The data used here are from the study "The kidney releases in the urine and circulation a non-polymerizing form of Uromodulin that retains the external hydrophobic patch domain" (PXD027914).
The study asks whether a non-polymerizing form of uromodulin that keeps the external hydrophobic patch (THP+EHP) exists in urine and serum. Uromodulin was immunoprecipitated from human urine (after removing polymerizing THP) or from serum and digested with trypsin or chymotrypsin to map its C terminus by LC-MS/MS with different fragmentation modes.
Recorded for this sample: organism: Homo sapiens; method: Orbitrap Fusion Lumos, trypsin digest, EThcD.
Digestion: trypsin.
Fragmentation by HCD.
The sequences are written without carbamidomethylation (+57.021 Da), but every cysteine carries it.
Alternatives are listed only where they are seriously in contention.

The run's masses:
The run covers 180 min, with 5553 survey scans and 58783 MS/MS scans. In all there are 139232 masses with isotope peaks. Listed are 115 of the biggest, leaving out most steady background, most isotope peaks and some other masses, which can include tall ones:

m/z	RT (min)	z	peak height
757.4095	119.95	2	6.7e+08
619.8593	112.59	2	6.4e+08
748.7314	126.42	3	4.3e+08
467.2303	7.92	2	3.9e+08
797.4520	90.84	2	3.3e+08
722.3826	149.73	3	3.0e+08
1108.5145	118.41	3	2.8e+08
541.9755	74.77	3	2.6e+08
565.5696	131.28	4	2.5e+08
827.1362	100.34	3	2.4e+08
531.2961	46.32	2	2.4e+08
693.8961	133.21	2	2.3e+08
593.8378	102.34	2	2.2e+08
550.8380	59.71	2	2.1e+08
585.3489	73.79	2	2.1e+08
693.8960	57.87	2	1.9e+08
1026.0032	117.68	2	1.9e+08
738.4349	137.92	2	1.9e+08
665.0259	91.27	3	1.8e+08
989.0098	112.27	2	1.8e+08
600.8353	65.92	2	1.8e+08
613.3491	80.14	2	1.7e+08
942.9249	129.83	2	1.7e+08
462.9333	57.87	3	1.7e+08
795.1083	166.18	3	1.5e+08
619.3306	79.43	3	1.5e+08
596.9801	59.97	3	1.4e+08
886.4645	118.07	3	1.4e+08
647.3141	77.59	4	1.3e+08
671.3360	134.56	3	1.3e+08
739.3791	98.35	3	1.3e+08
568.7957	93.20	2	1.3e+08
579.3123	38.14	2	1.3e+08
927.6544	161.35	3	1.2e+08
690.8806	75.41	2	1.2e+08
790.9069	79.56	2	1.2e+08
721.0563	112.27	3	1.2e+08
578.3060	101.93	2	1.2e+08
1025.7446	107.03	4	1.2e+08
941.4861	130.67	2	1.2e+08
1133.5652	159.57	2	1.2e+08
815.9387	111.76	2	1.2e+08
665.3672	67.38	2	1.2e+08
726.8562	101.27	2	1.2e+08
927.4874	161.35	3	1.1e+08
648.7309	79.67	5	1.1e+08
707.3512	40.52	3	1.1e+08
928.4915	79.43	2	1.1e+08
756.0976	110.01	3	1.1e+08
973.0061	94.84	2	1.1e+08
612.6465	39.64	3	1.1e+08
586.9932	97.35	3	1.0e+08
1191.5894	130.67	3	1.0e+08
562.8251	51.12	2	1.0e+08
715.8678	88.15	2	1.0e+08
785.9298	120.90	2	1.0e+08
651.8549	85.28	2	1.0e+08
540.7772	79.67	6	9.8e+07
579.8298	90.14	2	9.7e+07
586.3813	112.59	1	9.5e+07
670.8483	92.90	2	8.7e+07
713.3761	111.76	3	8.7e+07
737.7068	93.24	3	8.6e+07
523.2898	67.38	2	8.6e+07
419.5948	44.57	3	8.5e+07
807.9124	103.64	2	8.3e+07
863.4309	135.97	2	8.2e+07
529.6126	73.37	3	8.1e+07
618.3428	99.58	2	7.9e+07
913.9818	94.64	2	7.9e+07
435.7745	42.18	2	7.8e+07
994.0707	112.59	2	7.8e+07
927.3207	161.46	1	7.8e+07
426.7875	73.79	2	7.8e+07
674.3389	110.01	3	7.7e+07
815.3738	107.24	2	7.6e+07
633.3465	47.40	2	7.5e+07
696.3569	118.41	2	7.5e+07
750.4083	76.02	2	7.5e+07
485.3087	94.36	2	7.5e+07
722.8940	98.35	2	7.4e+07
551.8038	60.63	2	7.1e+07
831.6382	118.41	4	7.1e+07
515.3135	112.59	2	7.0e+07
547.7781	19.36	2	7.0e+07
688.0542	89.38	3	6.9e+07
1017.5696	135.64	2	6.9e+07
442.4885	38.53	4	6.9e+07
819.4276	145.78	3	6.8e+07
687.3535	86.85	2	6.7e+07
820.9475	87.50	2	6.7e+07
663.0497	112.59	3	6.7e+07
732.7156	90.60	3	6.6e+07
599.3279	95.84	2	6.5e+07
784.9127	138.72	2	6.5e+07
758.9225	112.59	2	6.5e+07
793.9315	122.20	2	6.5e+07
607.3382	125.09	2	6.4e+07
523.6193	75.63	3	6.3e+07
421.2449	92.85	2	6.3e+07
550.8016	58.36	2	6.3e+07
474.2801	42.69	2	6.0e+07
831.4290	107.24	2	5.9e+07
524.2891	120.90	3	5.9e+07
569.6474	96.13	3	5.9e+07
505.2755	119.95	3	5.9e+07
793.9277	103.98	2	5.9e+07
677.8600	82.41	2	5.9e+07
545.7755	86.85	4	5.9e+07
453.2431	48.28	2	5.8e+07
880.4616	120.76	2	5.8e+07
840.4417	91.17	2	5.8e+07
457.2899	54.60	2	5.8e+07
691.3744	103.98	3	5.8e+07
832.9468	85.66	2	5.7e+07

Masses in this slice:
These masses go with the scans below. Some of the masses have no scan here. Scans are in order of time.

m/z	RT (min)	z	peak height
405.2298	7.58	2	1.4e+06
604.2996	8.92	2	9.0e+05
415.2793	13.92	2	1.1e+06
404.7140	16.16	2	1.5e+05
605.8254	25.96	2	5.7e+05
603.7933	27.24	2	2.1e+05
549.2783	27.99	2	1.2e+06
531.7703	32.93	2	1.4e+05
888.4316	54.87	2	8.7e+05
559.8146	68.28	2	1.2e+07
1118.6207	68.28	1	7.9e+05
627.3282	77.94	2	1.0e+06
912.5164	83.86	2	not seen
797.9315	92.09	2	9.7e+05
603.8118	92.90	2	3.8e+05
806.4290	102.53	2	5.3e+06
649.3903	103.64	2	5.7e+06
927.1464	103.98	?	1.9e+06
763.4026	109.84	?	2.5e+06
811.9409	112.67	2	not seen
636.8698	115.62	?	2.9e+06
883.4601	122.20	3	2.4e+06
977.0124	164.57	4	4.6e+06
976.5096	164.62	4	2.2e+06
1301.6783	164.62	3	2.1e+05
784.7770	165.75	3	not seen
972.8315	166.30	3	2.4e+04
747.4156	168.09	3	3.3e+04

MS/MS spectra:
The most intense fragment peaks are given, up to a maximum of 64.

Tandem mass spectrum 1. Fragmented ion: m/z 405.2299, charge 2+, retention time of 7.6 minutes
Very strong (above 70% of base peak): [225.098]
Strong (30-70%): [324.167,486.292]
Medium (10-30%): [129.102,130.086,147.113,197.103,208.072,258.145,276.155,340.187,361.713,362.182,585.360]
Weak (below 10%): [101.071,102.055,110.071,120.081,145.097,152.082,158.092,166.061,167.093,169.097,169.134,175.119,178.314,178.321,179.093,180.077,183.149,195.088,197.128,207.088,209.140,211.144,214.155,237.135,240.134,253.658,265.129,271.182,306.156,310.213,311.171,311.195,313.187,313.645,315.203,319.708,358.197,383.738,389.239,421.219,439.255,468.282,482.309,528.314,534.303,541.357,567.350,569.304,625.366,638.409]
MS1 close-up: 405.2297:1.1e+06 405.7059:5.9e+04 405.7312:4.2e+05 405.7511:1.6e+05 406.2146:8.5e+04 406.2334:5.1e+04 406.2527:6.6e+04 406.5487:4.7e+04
Identified fragments: {"102.055": "Imm-E", "110.071": "Imm-H", "129.102": "y1-H2O", "130.086": "y1-NH3", "147.113": "y1", "169.134": "internal VP-CO", "183.149": "internal PI-CO", "197.103": "a2", "197.128": "internal VP", "207.088": "b2-H2O", "209.140": "internal HV-CO", "211.144": "internal PI", "225.098": "b2", "237.135": "internal HV", "258.145": "y2-H2O", "276.155": "y2", "306.156": "b3-H2O", "310.213": "internal VPI", "324.167": "b3", "340.187": "internal PIE", "361.713": "y6++", "389.239": "y3", "421.219": "b4", "439.255": "internal VPIE", "468.282": "y4-H2O", "486.292": "y4", "534.303": "b5", "567.350": "y5-H2O", "585.360": "y5"}
Proposed peptides:
1) SHVPIEK 99%

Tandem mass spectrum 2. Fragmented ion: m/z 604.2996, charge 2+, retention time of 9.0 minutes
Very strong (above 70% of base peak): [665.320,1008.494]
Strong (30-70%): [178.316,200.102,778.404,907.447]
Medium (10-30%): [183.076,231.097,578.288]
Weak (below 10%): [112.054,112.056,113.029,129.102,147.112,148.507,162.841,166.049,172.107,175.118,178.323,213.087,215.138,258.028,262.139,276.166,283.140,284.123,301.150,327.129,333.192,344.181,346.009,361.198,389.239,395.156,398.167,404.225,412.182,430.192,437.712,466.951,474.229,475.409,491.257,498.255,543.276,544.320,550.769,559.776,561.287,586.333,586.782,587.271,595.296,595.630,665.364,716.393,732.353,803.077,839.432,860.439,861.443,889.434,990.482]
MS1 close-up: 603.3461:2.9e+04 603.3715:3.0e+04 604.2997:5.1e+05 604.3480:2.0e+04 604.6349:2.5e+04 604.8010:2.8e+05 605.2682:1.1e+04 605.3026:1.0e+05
Identified fragments: {"172.107": "a2", "175.118": "y1", "183.076": "b2-NH3", "200.102": "b2", "213.087": "internal TE-H2O", "231.097": "internal TE", "276.166": "y2", "283.140": "b3-H2O", "284.123": "b3-NH3", "301.150": "b3", "344.181": "internal TEI", "404.225": "y3", "412.182": "b4-H2O", "430.192": "b4", "474.229": "y4-NH3", "491.257": "y4", "543.276": "b5", "559.776": "y10-H2O++", "578.288": "y5", "595.296": "precursor-H2O++", "665.320": "y6", "778.404": "y7", "889.434": "y8-H2O", "907.447": "y8", "990.482": "y9-H2O", "1008.494": "y9"}
Proposed peptides:
1) AQTEISSSQTR 99%

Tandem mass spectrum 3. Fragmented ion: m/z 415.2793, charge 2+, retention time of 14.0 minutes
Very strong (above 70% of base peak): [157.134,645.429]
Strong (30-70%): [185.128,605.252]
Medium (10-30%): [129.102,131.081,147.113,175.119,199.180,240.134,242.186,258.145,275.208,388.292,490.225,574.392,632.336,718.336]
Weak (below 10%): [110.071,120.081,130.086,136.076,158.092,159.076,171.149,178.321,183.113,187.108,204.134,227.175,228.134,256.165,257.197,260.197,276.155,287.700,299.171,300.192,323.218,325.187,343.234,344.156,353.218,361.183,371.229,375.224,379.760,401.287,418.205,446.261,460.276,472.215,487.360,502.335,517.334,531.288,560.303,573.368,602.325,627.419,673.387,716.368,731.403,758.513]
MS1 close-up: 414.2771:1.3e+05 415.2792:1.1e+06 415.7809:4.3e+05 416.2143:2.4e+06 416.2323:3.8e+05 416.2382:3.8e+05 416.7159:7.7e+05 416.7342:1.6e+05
Identified fragments: {"129.102": "y1-H2O", "130.086": "y1-NH3", "131.081": "internal AS-CO", "147.113": "y1", "157.134": "a2", "159.076": "internal AS", "185.128": "b2", "187.108": "internal SV", "240.134": "internal ASV-H2O", "242.186": "internal LK", "256.165": "b3", "257.197": "y2-H2O", "258.145": "internal ASV", "275.208": "y2", "287.700": "y5++", "300.192": "internal SVL", "323.218": "y6++", "325.187": "b4-H2O", "371.229": "internal LASV", "379.760": "y7++", "388.292": "y3", "487.360": "y4", "574.392": "y5", "627.419": "y6-H2O", "645.429": "y6", "758.513": "y7"}
Proposed peptides:
1) ALASVLKK 98%

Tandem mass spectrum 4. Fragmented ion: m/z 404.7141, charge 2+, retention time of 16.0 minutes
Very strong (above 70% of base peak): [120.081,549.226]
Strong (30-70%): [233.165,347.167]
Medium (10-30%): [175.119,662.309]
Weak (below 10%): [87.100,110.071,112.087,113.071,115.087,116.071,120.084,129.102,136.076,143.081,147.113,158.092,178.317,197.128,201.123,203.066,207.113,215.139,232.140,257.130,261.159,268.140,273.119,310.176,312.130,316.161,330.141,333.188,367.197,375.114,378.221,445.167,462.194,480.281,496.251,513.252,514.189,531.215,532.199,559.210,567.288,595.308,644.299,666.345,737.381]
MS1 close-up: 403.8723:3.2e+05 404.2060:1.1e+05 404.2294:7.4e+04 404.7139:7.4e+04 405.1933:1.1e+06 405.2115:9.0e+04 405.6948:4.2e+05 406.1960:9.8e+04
Identified fragments: {"115.087": "a2", "129.102": "y1-H2O", "136.076": "Imm-Y", "143.081": "b2", "147.113": "y1", "310.176": "y2", "367.197": "y3", "480.281": "y4", "595.308": "y5", "644.299": "b7-H2O", "662.309": "b7", "666.345": "y6", "737.381": "y7"}
Proposed peptides:
1) AAADLGYK 90%

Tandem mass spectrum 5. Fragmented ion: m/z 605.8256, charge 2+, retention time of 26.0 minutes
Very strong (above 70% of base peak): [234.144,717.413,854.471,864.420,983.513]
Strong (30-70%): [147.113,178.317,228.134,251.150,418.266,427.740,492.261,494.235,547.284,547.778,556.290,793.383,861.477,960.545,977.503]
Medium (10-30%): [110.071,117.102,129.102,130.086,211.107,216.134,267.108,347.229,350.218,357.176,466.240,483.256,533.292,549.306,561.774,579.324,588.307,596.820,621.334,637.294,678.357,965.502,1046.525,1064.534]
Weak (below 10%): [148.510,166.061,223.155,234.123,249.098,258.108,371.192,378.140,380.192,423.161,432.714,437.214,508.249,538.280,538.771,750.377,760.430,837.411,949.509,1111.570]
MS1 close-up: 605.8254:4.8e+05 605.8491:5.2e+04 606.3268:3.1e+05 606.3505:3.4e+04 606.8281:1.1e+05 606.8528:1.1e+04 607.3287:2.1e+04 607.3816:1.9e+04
Identified fragments: {"110.071": "Imm-H", "129.102": "y1-H2O", "130.086": "y1-NH3", "147.113": "y1", "211.107": "b2-NH3", "216.134": "y2-H2O", "223.155": "internal HI-CO", "228.134": "b2", "234.144": "y2", "249.098": "internal EH-H2O", "251.150": "internal HI", "258.108": "internal QE", "267.108": "internal EH", "347.229": "y3", "357.176": "b3", "371.192": "internal IADA", "380.192": "internal EHI", "418.266": "y4", "427.740": "y8++", "432.714": "b8++", "437.214": "internal HIAD", "466.240": "a4", "483.256": "y9-H2O++", "492.261": "y9++", "494.235": "b4", "508.249": "internal QEHI", "533.292": "y5", "547.284": "y10-H2O++", "547.778": "y10-NH3++", "556.290": "y10++", "596.820": "precursor-H2O++", "678.357": "b6", "717.413": "y7", "793.383": "b7", "854.471": "y8", "864.420": "b8", "949.509": "a9", "965.502": "y9-H2O", "977.503": "b9", "983.513": "y9", "1046.525": "b10-H2O", "1064.534": "b10", "1111.570": "y10"}
Proposed peptides:
1) VQEHIADALSK 50%
2) VQEHIADAISK 50%
The sequence fits with Ile and with Leu.

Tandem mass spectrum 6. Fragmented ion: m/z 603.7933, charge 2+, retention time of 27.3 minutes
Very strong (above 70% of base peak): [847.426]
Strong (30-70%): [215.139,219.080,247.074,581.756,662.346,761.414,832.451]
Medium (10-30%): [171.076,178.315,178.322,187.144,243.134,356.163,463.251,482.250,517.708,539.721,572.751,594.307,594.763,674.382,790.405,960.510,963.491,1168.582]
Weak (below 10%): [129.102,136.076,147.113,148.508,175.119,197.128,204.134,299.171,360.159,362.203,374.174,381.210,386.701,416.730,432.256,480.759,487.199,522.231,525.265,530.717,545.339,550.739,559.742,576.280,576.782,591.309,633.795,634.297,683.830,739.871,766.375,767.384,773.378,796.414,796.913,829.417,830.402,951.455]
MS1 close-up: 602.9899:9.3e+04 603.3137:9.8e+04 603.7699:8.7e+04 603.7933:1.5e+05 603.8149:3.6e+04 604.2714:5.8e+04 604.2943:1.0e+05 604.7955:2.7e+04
Identified fragments: {"129.102": "y1-H2O", "147.113": "y1", "204.134": "y2", "219.080": "a2", "247.074": "b2", "299.171": "internal IGQ", "360.159": "b3", "362.203": "y4", "386.701": "y8-H2O++", "463.251": "y5", "480.759": "y10++", "591.309": "y6", "662.346": "y7", "773.378": "y8-NH3", "790.405": "y8", "829.417": "y9-H2O", "830.402": "y9-NH3", "847.426": "y9", "960.510": "y10"}
Proposed peptides:
1) DMIGQAQTGTGK 99%
Another precursor seems to contribute: ELMASEIKER, 2+, precursor 603.31. Ions: y1 175.119, b2 243.134, b3 374.174, y3 432.256, y4 545.339, y5 674.382, y6 761.414, y7 832.451, y8 963.491

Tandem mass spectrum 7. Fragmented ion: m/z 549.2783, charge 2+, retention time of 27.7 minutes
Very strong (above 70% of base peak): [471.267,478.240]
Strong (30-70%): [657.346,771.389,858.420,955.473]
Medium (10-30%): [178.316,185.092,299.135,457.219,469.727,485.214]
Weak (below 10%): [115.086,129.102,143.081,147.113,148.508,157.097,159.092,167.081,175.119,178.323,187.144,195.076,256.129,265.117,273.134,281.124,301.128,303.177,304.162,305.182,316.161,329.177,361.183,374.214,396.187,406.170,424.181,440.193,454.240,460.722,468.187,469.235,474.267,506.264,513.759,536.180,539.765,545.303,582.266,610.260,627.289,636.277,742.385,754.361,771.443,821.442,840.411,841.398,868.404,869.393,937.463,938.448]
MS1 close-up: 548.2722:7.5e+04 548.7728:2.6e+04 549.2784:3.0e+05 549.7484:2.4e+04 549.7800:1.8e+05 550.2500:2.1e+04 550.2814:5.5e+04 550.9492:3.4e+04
Identified fragments: {"115.086": "a2", "143.081": "b2", "157.097": "internal PS-CO", "159.092": "Imm-W", "167.081": "internal PS-H2O", "175.119": "y1", "185.092": "internal PS", "256.129": "internal APS", "273.134": "internal NW-CO", "281.124": "internal PSN-H2O", "299.135": "internal PSN", "301.128": "internal NW", "303.177": "y3", "329.177": "y6++", "374.214": "y4", "424.181": "b5-NH3", "454.240": "y5-NH3", "469.235": "y9-H2O++", "469.727": "y9-NH3++", "471.267": "y5", "478.240": "y9++", "485.214": "internal PSNW", "513.759": "y10++", "582.266": "internal PSNWP", "610.260": "b6-NH3", "627.289": "b6", "657.346": "y6", "754.361": "y7-NH3", "771.389": "y7", "840.411": "y8-H2O", "841.398": "y8-NH3", "858.420": "y8", "937.463": "y9-H2O", "938.448": "y9-NH3", "955.473": "y9"}
Proposed peptides:
1) AAPSNWPAGAR 99%

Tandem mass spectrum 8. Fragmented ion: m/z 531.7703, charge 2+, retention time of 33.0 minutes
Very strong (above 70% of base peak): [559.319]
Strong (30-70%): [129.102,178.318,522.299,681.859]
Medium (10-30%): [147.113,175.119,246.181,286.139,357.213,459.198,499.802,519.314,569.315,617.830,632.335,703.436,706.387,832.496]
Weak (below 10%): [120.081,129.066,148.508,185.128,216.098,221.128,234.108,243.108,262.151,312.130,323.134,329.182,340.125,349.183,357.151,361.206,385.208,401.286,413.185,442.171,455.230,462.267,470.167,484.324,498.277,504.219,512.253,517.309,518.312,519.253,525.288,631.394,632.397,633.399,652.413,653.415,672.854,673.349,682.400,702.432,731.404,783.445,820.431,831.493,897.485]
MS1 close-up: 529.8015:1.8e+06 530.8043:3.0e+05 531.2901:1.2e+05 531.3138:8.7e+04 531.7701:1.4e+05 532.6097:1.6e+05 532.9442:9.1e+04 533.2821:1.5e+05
Identified fragments: {"120.081": "Imm-F", "129.066": "b2", "175.119": "y1", "243.108": "b3", "262.151": "y2", "340.125": "b4-NH3", "349.183": "y3", "357.151": "b4", "385.208": "internal PLSS", "462.267": "y4", "504.219": "b5", "559.319": "y5", "706.387": "y6", "820.431": "y7"}
Proposed peptides:
1) AGNNFPLSSR 99%

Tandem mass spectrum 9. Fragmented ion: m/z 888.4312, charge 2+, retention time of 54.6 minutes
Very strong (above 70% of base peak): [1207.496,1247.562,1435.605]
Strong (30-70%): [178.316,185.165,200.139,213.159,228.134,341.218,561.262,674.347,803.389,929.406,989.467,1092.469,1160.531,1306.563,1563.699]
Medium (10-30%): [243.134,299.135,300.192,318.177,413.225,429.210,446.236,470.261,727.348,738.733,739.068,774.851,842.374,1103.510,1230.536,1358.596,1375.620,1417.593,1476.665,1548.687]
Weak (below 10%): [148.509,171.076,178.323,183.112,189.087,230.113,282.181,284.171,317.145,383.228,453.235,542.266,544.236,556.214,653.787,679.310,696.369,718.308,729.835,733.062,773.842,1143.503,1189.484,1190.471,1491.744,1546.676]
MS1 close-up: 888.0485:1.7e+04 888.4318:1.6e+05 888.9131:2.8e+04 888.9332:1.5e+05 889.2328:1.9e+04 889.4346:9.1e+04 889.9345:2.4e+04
Identified fragments: {"171.076": "internal ST-H2O", "185.165": "a2", "189.087": "internal ST", "213.159": "b2", "230.113": "internal TQ", "243.134": "internal EI", "282.181": "b3-H2O", "299.135": "internal STQ-H2O", "300.192": "b3", "317.145": "internal STQ", "318.177": "y3", "383.228": "b4-H2O", "429.210": "y4-NH3", "446.236": "y4", "544.236": "y5-NH3", "561.262": "y5", "674.347": "y6", "679.310": "y12-H2O++", "729.835": "y13-H2O++", "773.842": "y14-NH3++", "803.389": "y7", "989.467": "y8", "1103.510": "y9", "1143.503": "y10-NH3", "1160.531": "y10", "1230.536": "y11-NH3", "1247.562": "y11", "1358.596": "y12-NH3", "1375.620": "y12", "1476.665": "y13", "1546.676": "y14-NH3", "1563.699": "y14"}
Proposed peptides:
1) IVSTQSGNWEIDQGNK 99%

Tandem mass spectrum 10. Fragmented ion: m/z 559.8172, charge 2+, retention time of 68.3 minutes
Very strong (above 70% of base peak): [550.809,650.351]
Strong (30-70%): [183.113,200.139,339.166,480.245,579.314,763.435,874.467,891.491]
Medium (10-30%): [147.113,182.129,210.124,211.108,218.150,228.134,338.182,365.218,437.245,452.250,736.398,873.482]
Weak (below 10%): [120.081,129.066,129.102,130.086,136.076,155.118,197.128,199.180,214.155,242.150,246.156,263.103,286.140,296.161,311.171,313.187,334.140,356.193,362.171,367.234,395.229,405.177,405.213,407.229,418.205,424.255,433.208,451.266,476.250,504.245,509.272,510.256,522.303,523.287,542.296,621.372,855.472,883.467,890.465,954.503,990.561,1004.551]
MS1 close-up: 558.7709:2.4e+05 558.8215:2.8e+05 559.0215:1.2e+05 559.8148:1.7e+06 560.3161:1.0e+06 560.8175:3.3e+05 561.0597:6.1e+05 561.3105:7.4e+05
Identified fragments: {"120.081": "Imm-F", "129.102": "y1-H2O", "130.086": "y1-NH3", "147.113": "y1", "200.139": "a2", "210.124": "b2-H2O", "211.108": "b2-NH3", "214.155": "internal QI-CO", "218.150": "y2", "228.134": "b2", "242.150": "internal QI", "263.103": "internal DF", "286.140": "internal AVD", "313.187": "internal QIA", "334.140": "internal DFA", "338.182": "b3-H2O", "339.166": "b3-NH3", "356.193": "b3", "362.171": "internal VDF", "365.218": "y3", "433.208": "internal AVDF", "437.245": "y8-H2O++", "451.266": "b4-H2O", "452.250": "b4-NH3", "480.245": "y4", "522.303": "b5-H2O", "523.287": "b5-NH3", "550.809": "precursor-H2O++", "579.314": "y5", "621.372": "b6-H2O", "650.351": "y6", "736.398": "b7-H2O", "763.435": "y7", "873.482": "y8-H2O", "874.467": "y8-NH3", "883.467": "b8-H2O", "891.491": "y8", "954.503": "b9-H2O", "990.561": "y9"}
Proposed peptides:
1) QVQIAVDFAK 99%

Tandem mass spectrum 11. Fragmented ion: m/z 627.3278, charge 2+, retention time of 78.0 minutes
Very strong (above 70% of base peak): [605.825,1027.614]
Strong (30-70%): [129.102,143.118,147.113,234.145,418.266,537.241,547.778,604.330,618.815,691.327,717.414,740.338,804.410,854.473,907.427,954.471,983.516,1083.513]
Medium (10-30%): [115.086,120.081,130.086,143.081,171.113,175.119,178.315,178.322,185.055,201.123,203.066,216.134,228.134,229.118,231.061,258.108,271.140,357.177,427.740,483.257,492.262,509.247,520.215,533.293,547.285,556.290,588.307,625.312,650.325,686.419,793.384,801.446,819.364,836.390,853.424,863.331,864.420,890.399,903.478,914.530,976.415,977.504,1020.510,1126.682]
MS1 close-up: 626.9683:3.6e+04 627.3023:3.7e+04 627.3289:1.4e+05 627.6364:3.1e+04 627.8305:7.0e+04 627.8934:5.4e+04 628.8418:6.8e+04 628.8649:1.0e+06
Identified fragments: {"115.086": "a1", "129.102": "y1-H2O", "130.086": "y1-NH3", "143.081": "b1", "147.113": "y1", "201.123": "internal LS", "216.134": "y2-H2O", "234.145": "y2", "258.108": "internal QE", "271.140": "b2", "418.266": "y4", "427.740": "y8++", "483.257": "y9-H2O++", "492.262": "y9++", "509.247": "a4", "520.215": "b4-NH3", "533.293": "y5", "537.241": "b4", "547.285": "y10-H2O++", "547.778": "y10-NH3++", "556.290": "y10++", "604.330": "y6", "618.815": "precursor-NH3++", "650.325": "b5", "717.414": "y7", "819.364": "b7-NH3", "836.390": "b7", "854.473": "y8", "890.399": "b8-NH3", "907.427": "b8", "983.516": "y9", "1020.510": "b9"}
Proposed peptides:
1) [+43.0058]-VQEHIADALSK 45%
2) [+43.0058]-VQEHIADAISK 45%
The sequence fits with Ile and with Leu.

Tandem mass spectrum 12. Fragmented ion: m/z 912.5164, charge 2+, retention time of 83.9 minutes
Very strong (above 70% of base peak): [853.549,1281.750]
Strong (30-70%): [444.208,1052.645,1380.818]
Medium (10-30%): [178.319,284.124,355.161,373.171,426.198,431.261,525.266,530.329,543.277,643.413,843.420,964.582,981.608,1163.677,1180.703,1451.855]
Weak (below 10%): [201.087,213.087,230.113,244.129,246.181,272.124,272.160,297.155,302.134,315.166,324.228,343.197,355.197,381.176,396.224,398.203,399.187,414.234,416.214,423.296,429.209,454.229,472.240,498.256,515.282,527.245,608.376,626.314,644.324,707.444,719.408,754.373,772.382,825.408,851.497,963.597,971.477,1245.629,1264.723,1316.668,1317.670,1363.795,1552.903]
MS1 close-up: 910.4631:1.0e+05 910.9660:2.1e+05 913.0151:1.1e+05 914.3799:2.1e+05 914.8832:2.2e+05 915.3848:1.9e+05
Identified fragments: {"201.087": "internal AE", "230.113": "internal TQ", "244.129": "a3", "246.181": "y2", "272.124": "b3", "272.160": "internal TAV", "284.124": "internal AET-H2O", "297.155": "internal AQP", "302.134": "internal AET", "324.228": "internal PIL", "355.161": "b4-H2O", "373.171": "b4", "414.234": "y4-NH3", "416.214": "a5", "423.296": "internal PILV", "426.198": "b5-H2O", "429.209": "internal TQAQ", "431.261": "y4", "444.208": "b5", "515.282": "a6", "525.266": "b6-H2O", "530.329": "y5", "543.277": "b6", "608.376": "internal PILVNA", "626.314": "b7-H2O", "643.413": "y6", "644.324": "b7", "754.373": "b8-H2O", "772.382": "b8", "825.408": "b9-H2O", "843.420": "b9", "853.549": "y8", "964.582": "y9-NH3", "971.477": "b10", "981.608": "y9", "1052.645": "y10", "1163.677": "y11-NH3", "1180.703": "y11", "1264.723": "y12-NH3", "1281.750": "y12", "1363.795": "y13-NH3", "1380.818": "y13", "1451.855": "y14", "1552.903": "y15"}
Proposed peptides:
1) AAETAVTQAQPILVNAVK 99%

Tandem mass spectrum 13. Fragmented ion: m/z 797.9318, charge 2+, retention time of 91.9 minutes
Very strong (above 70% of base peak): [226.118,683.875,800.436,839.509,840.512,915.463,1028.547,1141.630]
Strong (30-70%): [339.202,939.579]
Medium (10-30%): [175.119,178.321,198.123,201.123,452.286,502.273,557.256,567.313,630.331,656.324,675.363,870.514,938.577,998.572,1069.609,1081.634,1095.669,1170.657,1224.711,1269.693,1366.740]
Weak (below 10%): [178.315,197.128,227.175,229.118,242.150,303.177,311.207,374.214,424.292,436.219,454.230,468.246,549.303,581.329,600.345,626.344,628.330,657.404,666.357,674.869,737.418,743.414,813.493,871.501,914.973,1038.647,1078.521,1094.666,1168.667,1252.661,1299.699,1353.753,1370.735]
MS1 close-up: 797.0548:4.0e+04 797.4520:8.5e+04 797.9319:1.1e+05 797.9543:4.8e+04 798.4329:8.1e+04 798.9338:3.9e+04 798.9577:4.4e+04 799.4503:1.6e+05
Identified fragments: {"175.119": "y1", "197.128": "internal VP", "198.123": "internal PQ-CO", "201.123": "a2", "226.118": "internal PQ", "227.175": "internal LL", "229.118": "b2", "242.150": "internal QL", "303.177": "y3", "339.202": "internal PQL", "374.214": "y4", "436.219": "b4-H2O", "452.286": "internal PQLL", "454.230": "b4", "502.273": "y5", "549.303": "b5-H2O", "567.313": "b5", "626.344": "y12-H2O++", "630.331": "y6", "674.869": "y13-H2O++", "675.363": "y13-NH3++", "683.875": "y13++", "743.414": "y7", "800.436": "y8", "915.463": "y9", "1028.547": "y10", "1141.630": "y11", "1252.661": "y12-NH3", "1269.693": "y12", "1366.740": "y13"}
Proposed peptides:
1) EVPQLLDGIQQAGAR 99%

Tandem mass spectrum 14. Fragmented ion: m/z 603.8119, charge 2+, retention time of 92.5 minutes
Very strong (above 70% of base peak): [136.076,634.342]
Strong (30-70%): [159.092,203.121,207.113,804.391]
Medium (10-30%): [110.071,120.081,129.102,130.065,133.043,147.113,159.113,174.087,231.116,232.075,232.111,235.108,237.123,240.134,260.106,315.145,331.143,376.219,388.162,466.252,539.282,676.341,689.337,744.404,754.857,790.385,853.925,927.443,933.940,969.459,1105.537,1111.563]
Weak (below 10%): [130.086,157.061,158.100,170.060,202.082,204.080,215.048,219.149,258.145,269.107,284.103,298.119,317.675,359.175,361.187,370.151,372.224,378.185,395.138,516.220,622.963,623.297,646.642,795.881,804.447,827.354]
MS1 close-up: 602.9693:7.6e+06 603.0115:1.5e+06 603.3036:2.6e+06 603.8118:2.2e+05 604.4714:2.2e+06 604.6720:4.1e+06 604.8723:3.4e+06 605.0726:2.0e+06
Identified fragments: {"120.081": "Imm-F", "129.102": "y1-H2O", "130.086": "y1-NH3", "147.113": "y1", "207.113": "a2", "235.108": "b2", "258.145": "y2-NH3", "372.224": "y3", "689.337": "b6-H2O", "744.404": "y6"}
Proposed peptides:
1) SFLDPFQPQK 65%

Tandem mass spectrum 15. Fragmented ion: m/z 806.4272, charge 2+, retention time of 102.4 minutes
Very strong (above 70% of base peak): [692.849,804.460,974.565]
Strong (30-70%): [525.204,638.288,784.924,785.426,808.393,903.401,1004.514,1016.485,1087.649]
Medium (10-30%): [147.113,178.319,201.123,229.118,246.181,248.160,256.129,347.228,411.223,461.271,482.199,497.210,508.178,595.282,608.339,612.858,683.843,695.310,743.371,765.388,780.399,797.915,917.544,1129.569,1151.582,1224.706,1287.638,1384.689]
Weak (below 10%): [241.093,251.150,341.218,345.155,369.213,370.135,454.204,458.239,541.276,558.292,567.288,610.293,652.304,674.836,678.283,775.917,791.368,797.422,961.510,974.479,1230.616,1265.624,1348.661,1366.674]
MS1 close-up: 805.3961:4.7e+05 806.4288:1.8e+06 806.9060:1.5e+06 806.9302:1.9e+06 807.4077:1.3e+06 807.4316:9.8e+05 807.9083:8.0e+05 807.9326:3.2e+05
Identified fragments: {"147.113": "y1", "201.123": "internal TV", "241.093": "b3-H2O", "246.181": "y2", "251.150": "internal HL", "347.228": "y3", "370.135": "b4-H2O", "458.239": "internal PVFN", "461.271": "y4", "497.210": "a5", "525.204": "b5", "567.288": "b11-H2O++", "608.339": "y5", "610.293": "a6", "612.858": "y11++", "638.288": "b6", "674.836": "b13-H2O++", "683.843": "b13++", "695.310": "b7", "780.399": "a8", "797.422": "precursor-H2O++", "797.915": "precursor-NH3++", "804.460": "y7", "808.393": "b8", "917.544": "y8", "974.565": "y9", "1004.514": "b10", "1087.649": "y10", "1151.582": "b11", "1224.706": "y11", "1265.624": "b12", "1348.661": "b13-H2O", "1366.674": "b13"}
Proposed peptides:
1) [+43.0058]-GGTEHLGLPVFNTVK 70%

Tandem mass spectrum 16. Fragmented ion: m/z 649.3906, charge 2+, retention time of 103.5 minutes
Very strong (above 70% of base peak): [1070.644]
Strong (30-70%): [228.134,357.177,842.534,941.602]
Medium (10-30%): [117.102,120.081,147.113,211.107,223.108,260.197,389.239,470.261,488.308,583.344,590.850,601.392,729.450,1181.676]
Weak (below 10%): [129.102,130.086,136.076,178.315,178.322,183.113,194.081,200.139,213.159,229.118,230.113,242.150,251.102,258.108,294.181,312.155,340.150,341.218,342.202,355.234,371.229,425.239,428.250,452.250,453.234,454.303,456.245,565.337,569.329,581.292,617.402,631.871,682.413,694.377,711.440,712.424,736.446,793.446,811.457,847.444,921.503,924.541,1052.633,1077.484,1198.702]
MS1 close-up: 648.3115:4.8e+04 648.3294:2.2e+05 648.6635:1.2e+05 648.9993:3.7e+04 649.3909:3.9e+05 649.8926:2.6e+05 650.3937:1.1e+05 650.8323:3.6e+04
Identified fragments: {"129.102": "y1-H2O", "130.086": "y1-NH3", "147.113": "y1", "200.139": "a2", "211.107": "b2-NH3", "213.159": "internal VL", "228.134": "b2", "229.118": "internal EV", "230.113": "internal QE-CO", "242.150": "internal LQ", "258.108": "internal QE", "260.197": "y2", "340.150": "b3-NH3", "341.218": "internal VLQ", "342.202": "internal EVL", "355.234": "internal LQL", "357.177": "b3", "371.229": "y3-H2O", "389.239": "y3", "428.250": "a4", "454.303": "internal VLQL", "456.245": "b4", "470.261": "internal QEVL", "488.308": "y4", "569.329": "b5", "590.850": "y10-H2O++", "601.392": "y5", "711.440": "y6-H2O", "712.424": "y6-NH3", "729.450": "y6", "793.446": "b7-NH3", "842.534": "y7", "941.602": "y8", "1052.633": "y9-H2O", "1070.644": "y9", "1181.676": "y10-NH3", "1198.702": "y10"}
Proposed peptides:
1) VQEVLQLVELK 99%

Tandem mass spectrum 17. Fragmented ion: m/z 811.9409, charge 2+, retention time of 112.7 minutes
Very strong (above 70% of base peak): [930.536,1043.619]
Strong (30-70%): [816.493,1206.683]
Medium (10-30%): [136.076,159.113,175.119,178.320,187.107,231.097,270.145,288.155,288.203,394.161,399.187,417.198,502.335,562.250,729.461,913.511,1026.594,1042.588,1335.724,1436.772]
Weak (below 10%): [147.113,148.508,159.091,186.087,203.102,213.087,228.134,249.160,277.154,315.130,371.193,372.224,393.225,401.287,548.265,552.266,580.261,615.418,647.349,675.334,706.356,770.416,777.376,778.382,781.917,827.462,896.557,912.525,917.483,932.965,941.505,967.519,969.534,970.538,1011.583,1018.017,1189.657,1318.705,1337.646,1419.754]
Identified fragments: {"136.076": "Imm-Y", "159.113": "a2", "175.119": "y1", "187.107": "b2", "203.102": "internal TE-CO", "213.087": "internal TE-H2O", "228.134": "internal LN", "231.097": "internal TE", "249.160": "internal YL-CO", "270.145": "b3-H2O", "277.154": "internal YL", "288.155": "b3", "288.203": "y2", "394.161": "internal TEY", "399.187": "b4-H2O", "401.287": "y3", "417.198": "b4", "502.335": "y4", "552.266": "a5", "562.250": "b5-H2O", "580.261": "b5", "615.418": "y5", "675.334": "b6-H2O", "729.461": "y6", "816.493": "y7", "912.525": "y8-H2O", "913.511": "y8-NH3", "930.536": "y8", "1026.594": "y9-NH3", "1043.619": "y9", "1189.657": "y10-NH3", "1206.683": "y10", "1318.705": "y11-NH3", "1335.724": "y11", "1419.754": "y12-NH3", "1436.772": "y12"}
Proposed peptides:
1) SVTEYLNSNITLLR 99%

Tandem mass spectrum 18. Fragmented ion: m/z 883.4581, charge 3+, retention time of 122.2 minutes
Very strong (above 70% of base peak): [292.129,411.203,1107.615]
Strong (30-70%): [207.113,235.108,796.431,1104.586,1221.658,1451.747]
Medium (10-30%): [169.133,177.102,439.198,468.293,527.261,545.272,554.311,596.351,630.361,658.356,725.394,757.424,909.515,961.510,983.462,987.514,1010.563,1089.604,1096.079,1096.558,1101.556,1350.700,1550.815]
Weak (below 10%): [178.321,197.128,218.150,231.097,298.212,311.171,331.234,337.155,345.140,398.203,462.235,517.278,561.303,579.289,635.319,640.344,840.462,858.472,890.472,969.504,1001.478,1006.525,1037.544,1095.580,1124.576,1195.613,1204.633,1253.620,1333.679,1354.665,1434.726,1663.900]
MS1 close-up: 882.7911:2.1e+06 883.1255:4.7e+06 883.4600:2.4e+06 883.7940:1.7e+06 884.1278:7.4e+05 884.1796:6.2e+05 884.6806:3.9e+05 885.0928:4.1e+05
Identified fragments: none
Proposed peptides: unidentified

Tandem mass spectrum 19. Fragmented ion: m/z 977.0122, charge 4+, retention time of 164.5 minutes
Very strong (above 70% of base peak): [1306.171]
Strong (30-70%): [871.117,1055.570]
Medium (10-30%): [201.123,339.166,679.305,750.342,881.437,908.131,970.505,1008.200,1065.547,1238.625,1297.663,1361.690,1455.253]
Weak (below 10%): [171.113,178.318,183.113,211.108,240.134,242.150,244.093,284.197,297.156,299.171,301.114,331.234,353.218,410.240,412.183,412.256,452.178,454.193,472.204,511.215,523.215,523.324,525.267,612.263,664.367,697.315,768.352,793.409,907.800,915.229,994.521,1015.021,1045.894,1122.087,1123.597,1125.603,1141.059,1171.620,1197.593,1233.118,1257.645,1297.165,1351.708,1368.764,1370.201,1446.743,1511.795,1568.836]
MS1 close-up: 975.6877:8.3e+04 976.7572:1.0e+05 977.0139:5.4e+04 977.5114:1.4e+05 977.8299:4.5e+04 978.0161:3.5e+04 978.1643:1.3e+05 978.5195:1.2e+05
Identified fragments: {"171.113": "internal IG", "201.123": "a2", "211.108": "b2-H2O", "240.134": "internal PAA", "242.150": "internal LQ", "244.093": "internal QD", "284.197": "internal LIG", "297.156": "internal GPAA", "299.171": "internal GLQ", "301.114": "internal QDG", "331.234": "y3", "339.166": "b3-H2O", "353.218": "internal PAAL", "412.256": "internal IGLQ", "454.193": "b4-H2O", "472.204": "b4", "511.215": "b5-H2O", "523.324": "internal PAALIG", "664.367": "y6", "679.305": "b7-H2O", "697.315": "b7", "750.342": "b8-H2O", "768.352": "b8", "793.409": "y7", "871.117": "y24+++", "881.437": "b9", "970.505": "y27+++", "994.521": "b10", "1008.200": "y28+++", "1015.021": "y18++", "1045.894": "y29+++", "1065.547": "y19++", "1122.087": "y20++", "1123.597": "y10", "1125.603": "y32+++", "1171.620": "y21++", "1238.625": "y11", "1257.645": "y23++", "1297.165": "y24-H2O++", "1297.663": "y24-NH3++", "1306.171": "y24++", "1351.708": "y12", "1361.690": "y25-NH3++", "1370.201": "y25++", "1455.253": "y27++", "1511.795": "y28++"}
Proposed peptides:
1) EVQDGPAALIGLQPGDVITHLNNQAIDTTKEFADIAK with an M+2 precursor 99%

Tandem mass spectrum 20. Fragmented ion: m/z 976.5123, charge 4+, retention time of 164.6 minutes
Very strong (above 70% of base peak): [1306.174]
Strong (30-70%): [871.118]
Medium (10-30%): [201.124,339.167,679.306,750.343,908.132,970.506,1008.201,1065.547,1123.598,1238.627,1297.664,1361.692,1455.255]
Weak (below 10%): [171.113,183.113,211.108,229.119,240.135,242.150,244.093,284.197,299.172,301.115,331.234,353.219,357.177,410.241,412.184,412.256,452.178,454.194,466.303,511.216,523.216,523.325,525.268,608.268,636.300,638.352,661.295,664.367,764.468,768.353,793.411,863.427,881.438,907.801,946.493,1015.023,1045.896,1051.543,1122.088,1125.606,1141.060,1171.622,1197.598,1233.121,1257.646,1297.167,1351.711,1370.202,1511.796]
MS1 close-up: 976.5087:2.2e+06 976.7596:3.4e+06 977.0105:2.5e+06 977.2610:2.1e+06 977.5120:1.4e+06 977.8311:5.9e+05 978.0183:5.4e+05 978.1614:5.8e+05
Identified fragments: {"171.113": "internal IG", "201.124": "a2", "211.108": "b2-H2O", "229.119": "b2", "240.135": "internal PAA", "242.150": "internal LQ", "244.093": "internal QD", "284.197": "internal LIG", "299.172": "internal GLQ", "301.115": "internal QDG", "331.234": "y3", "339.167": "b3-H2O", "353.219": "internal PAAL", "357.177": "b3", "412.256": "internal IGLQ", "454.194": "b4-H2O", "466.303": "internal PAALI", "511.216": "b5-H2O", "523.325": "internal PAALIG", "608.268": "b6-H2O", "664.367": "y6", "679.306": "b7-H2O", "750.343": "b8-H2O", "768.353": "b8", "793.411": "y7", "863.427": "b9-H2O", "871.118": "y24+++", "881.438": "b9", "946.493": "y17++", "970.506": "y27+++", "1008.201": "y28+++", "1015.023": "y18++", "1045.896": "y29+++", "1051.543": "b11", "1065.547": "y19++", "1122.088": "y20++", "1123.598": "y10", "1125.606": "y32+++", "1171.622": "y21++", "1238.627": "y11", "1257.646": "y23++", "1297.167": "y24-H2O++", "1297.664": "y24-NH3++", "1306.174": "y24++", "1351.711": "y12", "1361.692": "y25-NH3++", "1370.202": "y25++", "1455.255": "y27++", "1511.796": "y28++"}
Proposed peptides:
1) EVQDGPAALIGLQPGDVITHLNNQAIDTTKEFADIAK 99%

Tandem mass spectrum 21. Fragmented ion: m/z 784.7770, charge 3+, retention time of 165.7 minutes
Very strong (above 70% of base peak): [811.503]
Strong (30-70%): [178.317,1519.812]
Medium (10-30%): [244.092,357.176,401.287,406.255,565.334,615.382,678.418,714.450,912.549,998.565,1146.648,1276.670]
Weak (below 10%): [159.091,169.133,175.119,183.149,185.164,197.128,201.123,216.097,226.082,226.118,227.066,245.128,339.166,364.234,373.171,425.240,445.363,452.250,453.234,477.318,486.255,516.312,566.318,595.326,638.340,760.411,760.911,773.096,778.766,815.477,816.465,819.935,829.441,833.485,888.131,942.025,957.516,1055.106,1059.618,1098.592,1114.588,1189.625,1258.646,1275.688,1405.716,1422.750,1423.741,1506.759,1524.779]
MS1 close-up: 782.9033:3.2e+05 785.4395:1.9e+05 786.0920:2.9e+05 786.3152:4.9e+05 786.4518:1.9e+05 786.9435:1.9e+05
Identified fragments: {"169.133": "internal PV-CO", "175.119": "y1", "197.128": "internal PV", "216.097": "a2", "226.082": "b2-H2O", "227.066": "b2-NH3", "244.092": "b2", "245.128": "internal PF", "339.166": "b3-H2O", "357.176": "b3", "364.234": "internal LLH", "401.287": "y3", "406.255": "y7++", "452.250": "b4-H2O", "453.234": "b4-NH3", "477.318": "internal LLLH", "516.312": "y4", "565.334": "b5-H2O", "566.318": "b5-NH3", "615.382": "y5", "678.418": "b6-H2O", "714.450": "y6", "760.411": "y13++", "760.911": "y13++ isotope", "778.766": "precursor-H2O+++", "811.503": "y7", "815.477": "b7-H2O", "816.465": "b7-NH3", "819.935": "b14++", "833.485": "b7", "912.549": "y8", "942.025": "y16++", "998.565": "y17++", "1055.106": "y18++", "1059.618": "y9", "1146.648": "y10", "1189.625": "b10-NH3", "1275.688": "y11", "1422.750": "y12", "1519.812": "y13", "1524.779": "b13-NH3"}
Proposed peptides:
1) QDILLLHPFESFTPVVDLLR 90%

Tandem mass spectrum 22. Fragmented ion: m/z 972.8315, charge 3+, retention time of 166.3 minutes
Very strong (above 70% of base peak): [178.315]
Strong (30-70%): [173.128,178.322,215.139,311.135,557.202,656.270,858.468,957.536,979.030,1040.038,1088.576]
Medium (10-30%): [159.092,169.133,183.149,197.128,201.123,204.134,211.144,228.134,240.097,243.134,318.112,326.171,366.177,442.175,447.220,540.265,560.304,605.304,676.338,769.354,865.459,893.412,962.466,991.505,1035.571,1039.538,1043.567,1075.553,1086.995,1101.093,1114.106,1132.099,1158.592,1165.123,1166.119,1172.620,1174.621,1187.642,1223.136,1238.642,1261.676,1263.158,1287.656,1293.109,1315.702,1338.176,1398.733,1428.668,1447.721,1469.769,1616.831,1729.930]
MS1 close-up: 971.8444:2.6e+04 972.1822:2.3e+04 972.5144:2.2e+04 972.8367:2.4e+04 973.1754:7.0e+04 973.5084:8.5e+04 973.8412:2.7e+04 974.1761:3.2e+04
Identified fragments: {"215.139": "a2", "243.134": "b2", "326.171": "b3-H2O", "865.459": "y15++", "979.030": "y18++", "1035.571": "y19++", "1101.093": "y20++", "1165.123": "y21++", "1261.676": "y11", "1398.733": "y12", "1447.721": "b13", "1469.769": "y13", "1616.831": "y14", "1729.930": "y15"}
Proposed peptides:
1) ELTEDQMLGAVLFAHDEFQVVINAVK 90%

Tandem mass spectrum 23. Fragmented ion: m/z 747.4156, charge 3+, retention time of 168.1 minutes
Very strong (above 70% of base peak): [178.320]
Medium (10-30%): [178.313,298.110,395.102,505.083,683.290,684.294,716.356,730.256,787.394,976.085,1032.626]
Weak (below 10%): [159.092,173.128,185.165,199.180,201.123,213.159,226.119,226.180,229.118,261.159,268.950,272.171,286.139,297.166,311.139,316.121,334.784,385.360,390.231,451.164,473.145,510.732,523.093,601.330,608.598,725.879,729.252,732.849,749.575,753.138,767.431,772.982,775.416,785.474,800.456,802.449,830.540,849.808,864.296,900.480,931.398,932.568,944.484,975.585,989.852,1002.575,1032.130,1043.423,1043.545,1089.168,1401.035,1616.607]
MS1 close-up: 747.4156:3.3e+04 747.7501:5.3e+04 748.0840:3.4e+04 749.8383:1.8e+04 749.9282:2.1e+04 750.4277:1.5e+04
Identified fragments: {"272.171": "y2", "601.330": "y5", "716.356": "y6", "787.394": "y7", "900.480": "y8", "944.484": "b9", "1043.545": "b10"}
Proposed peptides:
1) AAGLDFQQLVLAILADSIEPR 90%

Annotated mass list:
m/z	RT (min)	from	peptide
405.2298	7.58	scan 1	SHVPIEK
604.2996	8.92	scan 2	AQTEISSSQTR
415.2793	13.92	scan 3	ALASVLKK
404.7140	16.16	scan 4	AAADLGYK
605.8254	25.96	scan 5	VQEHIADALSK (I or L uncertain)
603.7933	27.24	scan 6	DMIGQAQTGTGK
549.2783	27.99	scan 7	AAPSNWPAGAR
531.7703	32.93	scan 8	AGNNFPLSSR
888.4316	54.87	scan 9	IVSTQSGNWEIDQGNK
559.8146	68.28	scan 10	QVQIAVDFAK
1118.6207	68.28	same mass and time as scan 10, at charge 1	QVQIAVDFAK
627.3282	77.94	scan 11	[+43.0058]-VQEHIADALSK (I or L uncertain)
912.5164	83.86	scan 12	AAETAVTQAQPILVNAVK
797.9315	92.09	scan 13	EVPQLLDGIQQAGAR
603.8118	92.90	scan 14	SFLDPFQPQK (uncertain)
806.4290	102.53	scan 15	[+43.0058]-GGTEHLGLPVFNTVK (uncertain)
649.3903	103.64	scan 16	VQEVLQLVELK
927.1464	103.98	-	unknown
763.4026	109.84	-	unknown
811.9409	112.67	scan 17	SVTEYLNSNITLLR
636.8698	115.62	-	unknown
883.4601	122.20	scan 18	unknown
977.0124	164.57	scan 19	EVQDGPAALIGLQPGDVITHLNNQAIDTTKEFADIAK with an M+2 precursor
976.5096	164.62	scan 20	EVQDGPAALIGLQPGDVITHLNNQAIDTTKEFADIAK
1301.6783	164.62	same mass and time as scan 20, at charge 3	EVQDGPAALIGLQPGDVITHLNNQAIDTTKEFADIAK
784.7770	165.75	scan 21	QDILLLHPFESFTPVVDLLR
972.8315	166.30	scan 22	ELTEDQMLGAVLFAHDEFQVVINAVK
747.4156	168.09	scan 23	AAGLDFQQLVLAILADSIEPR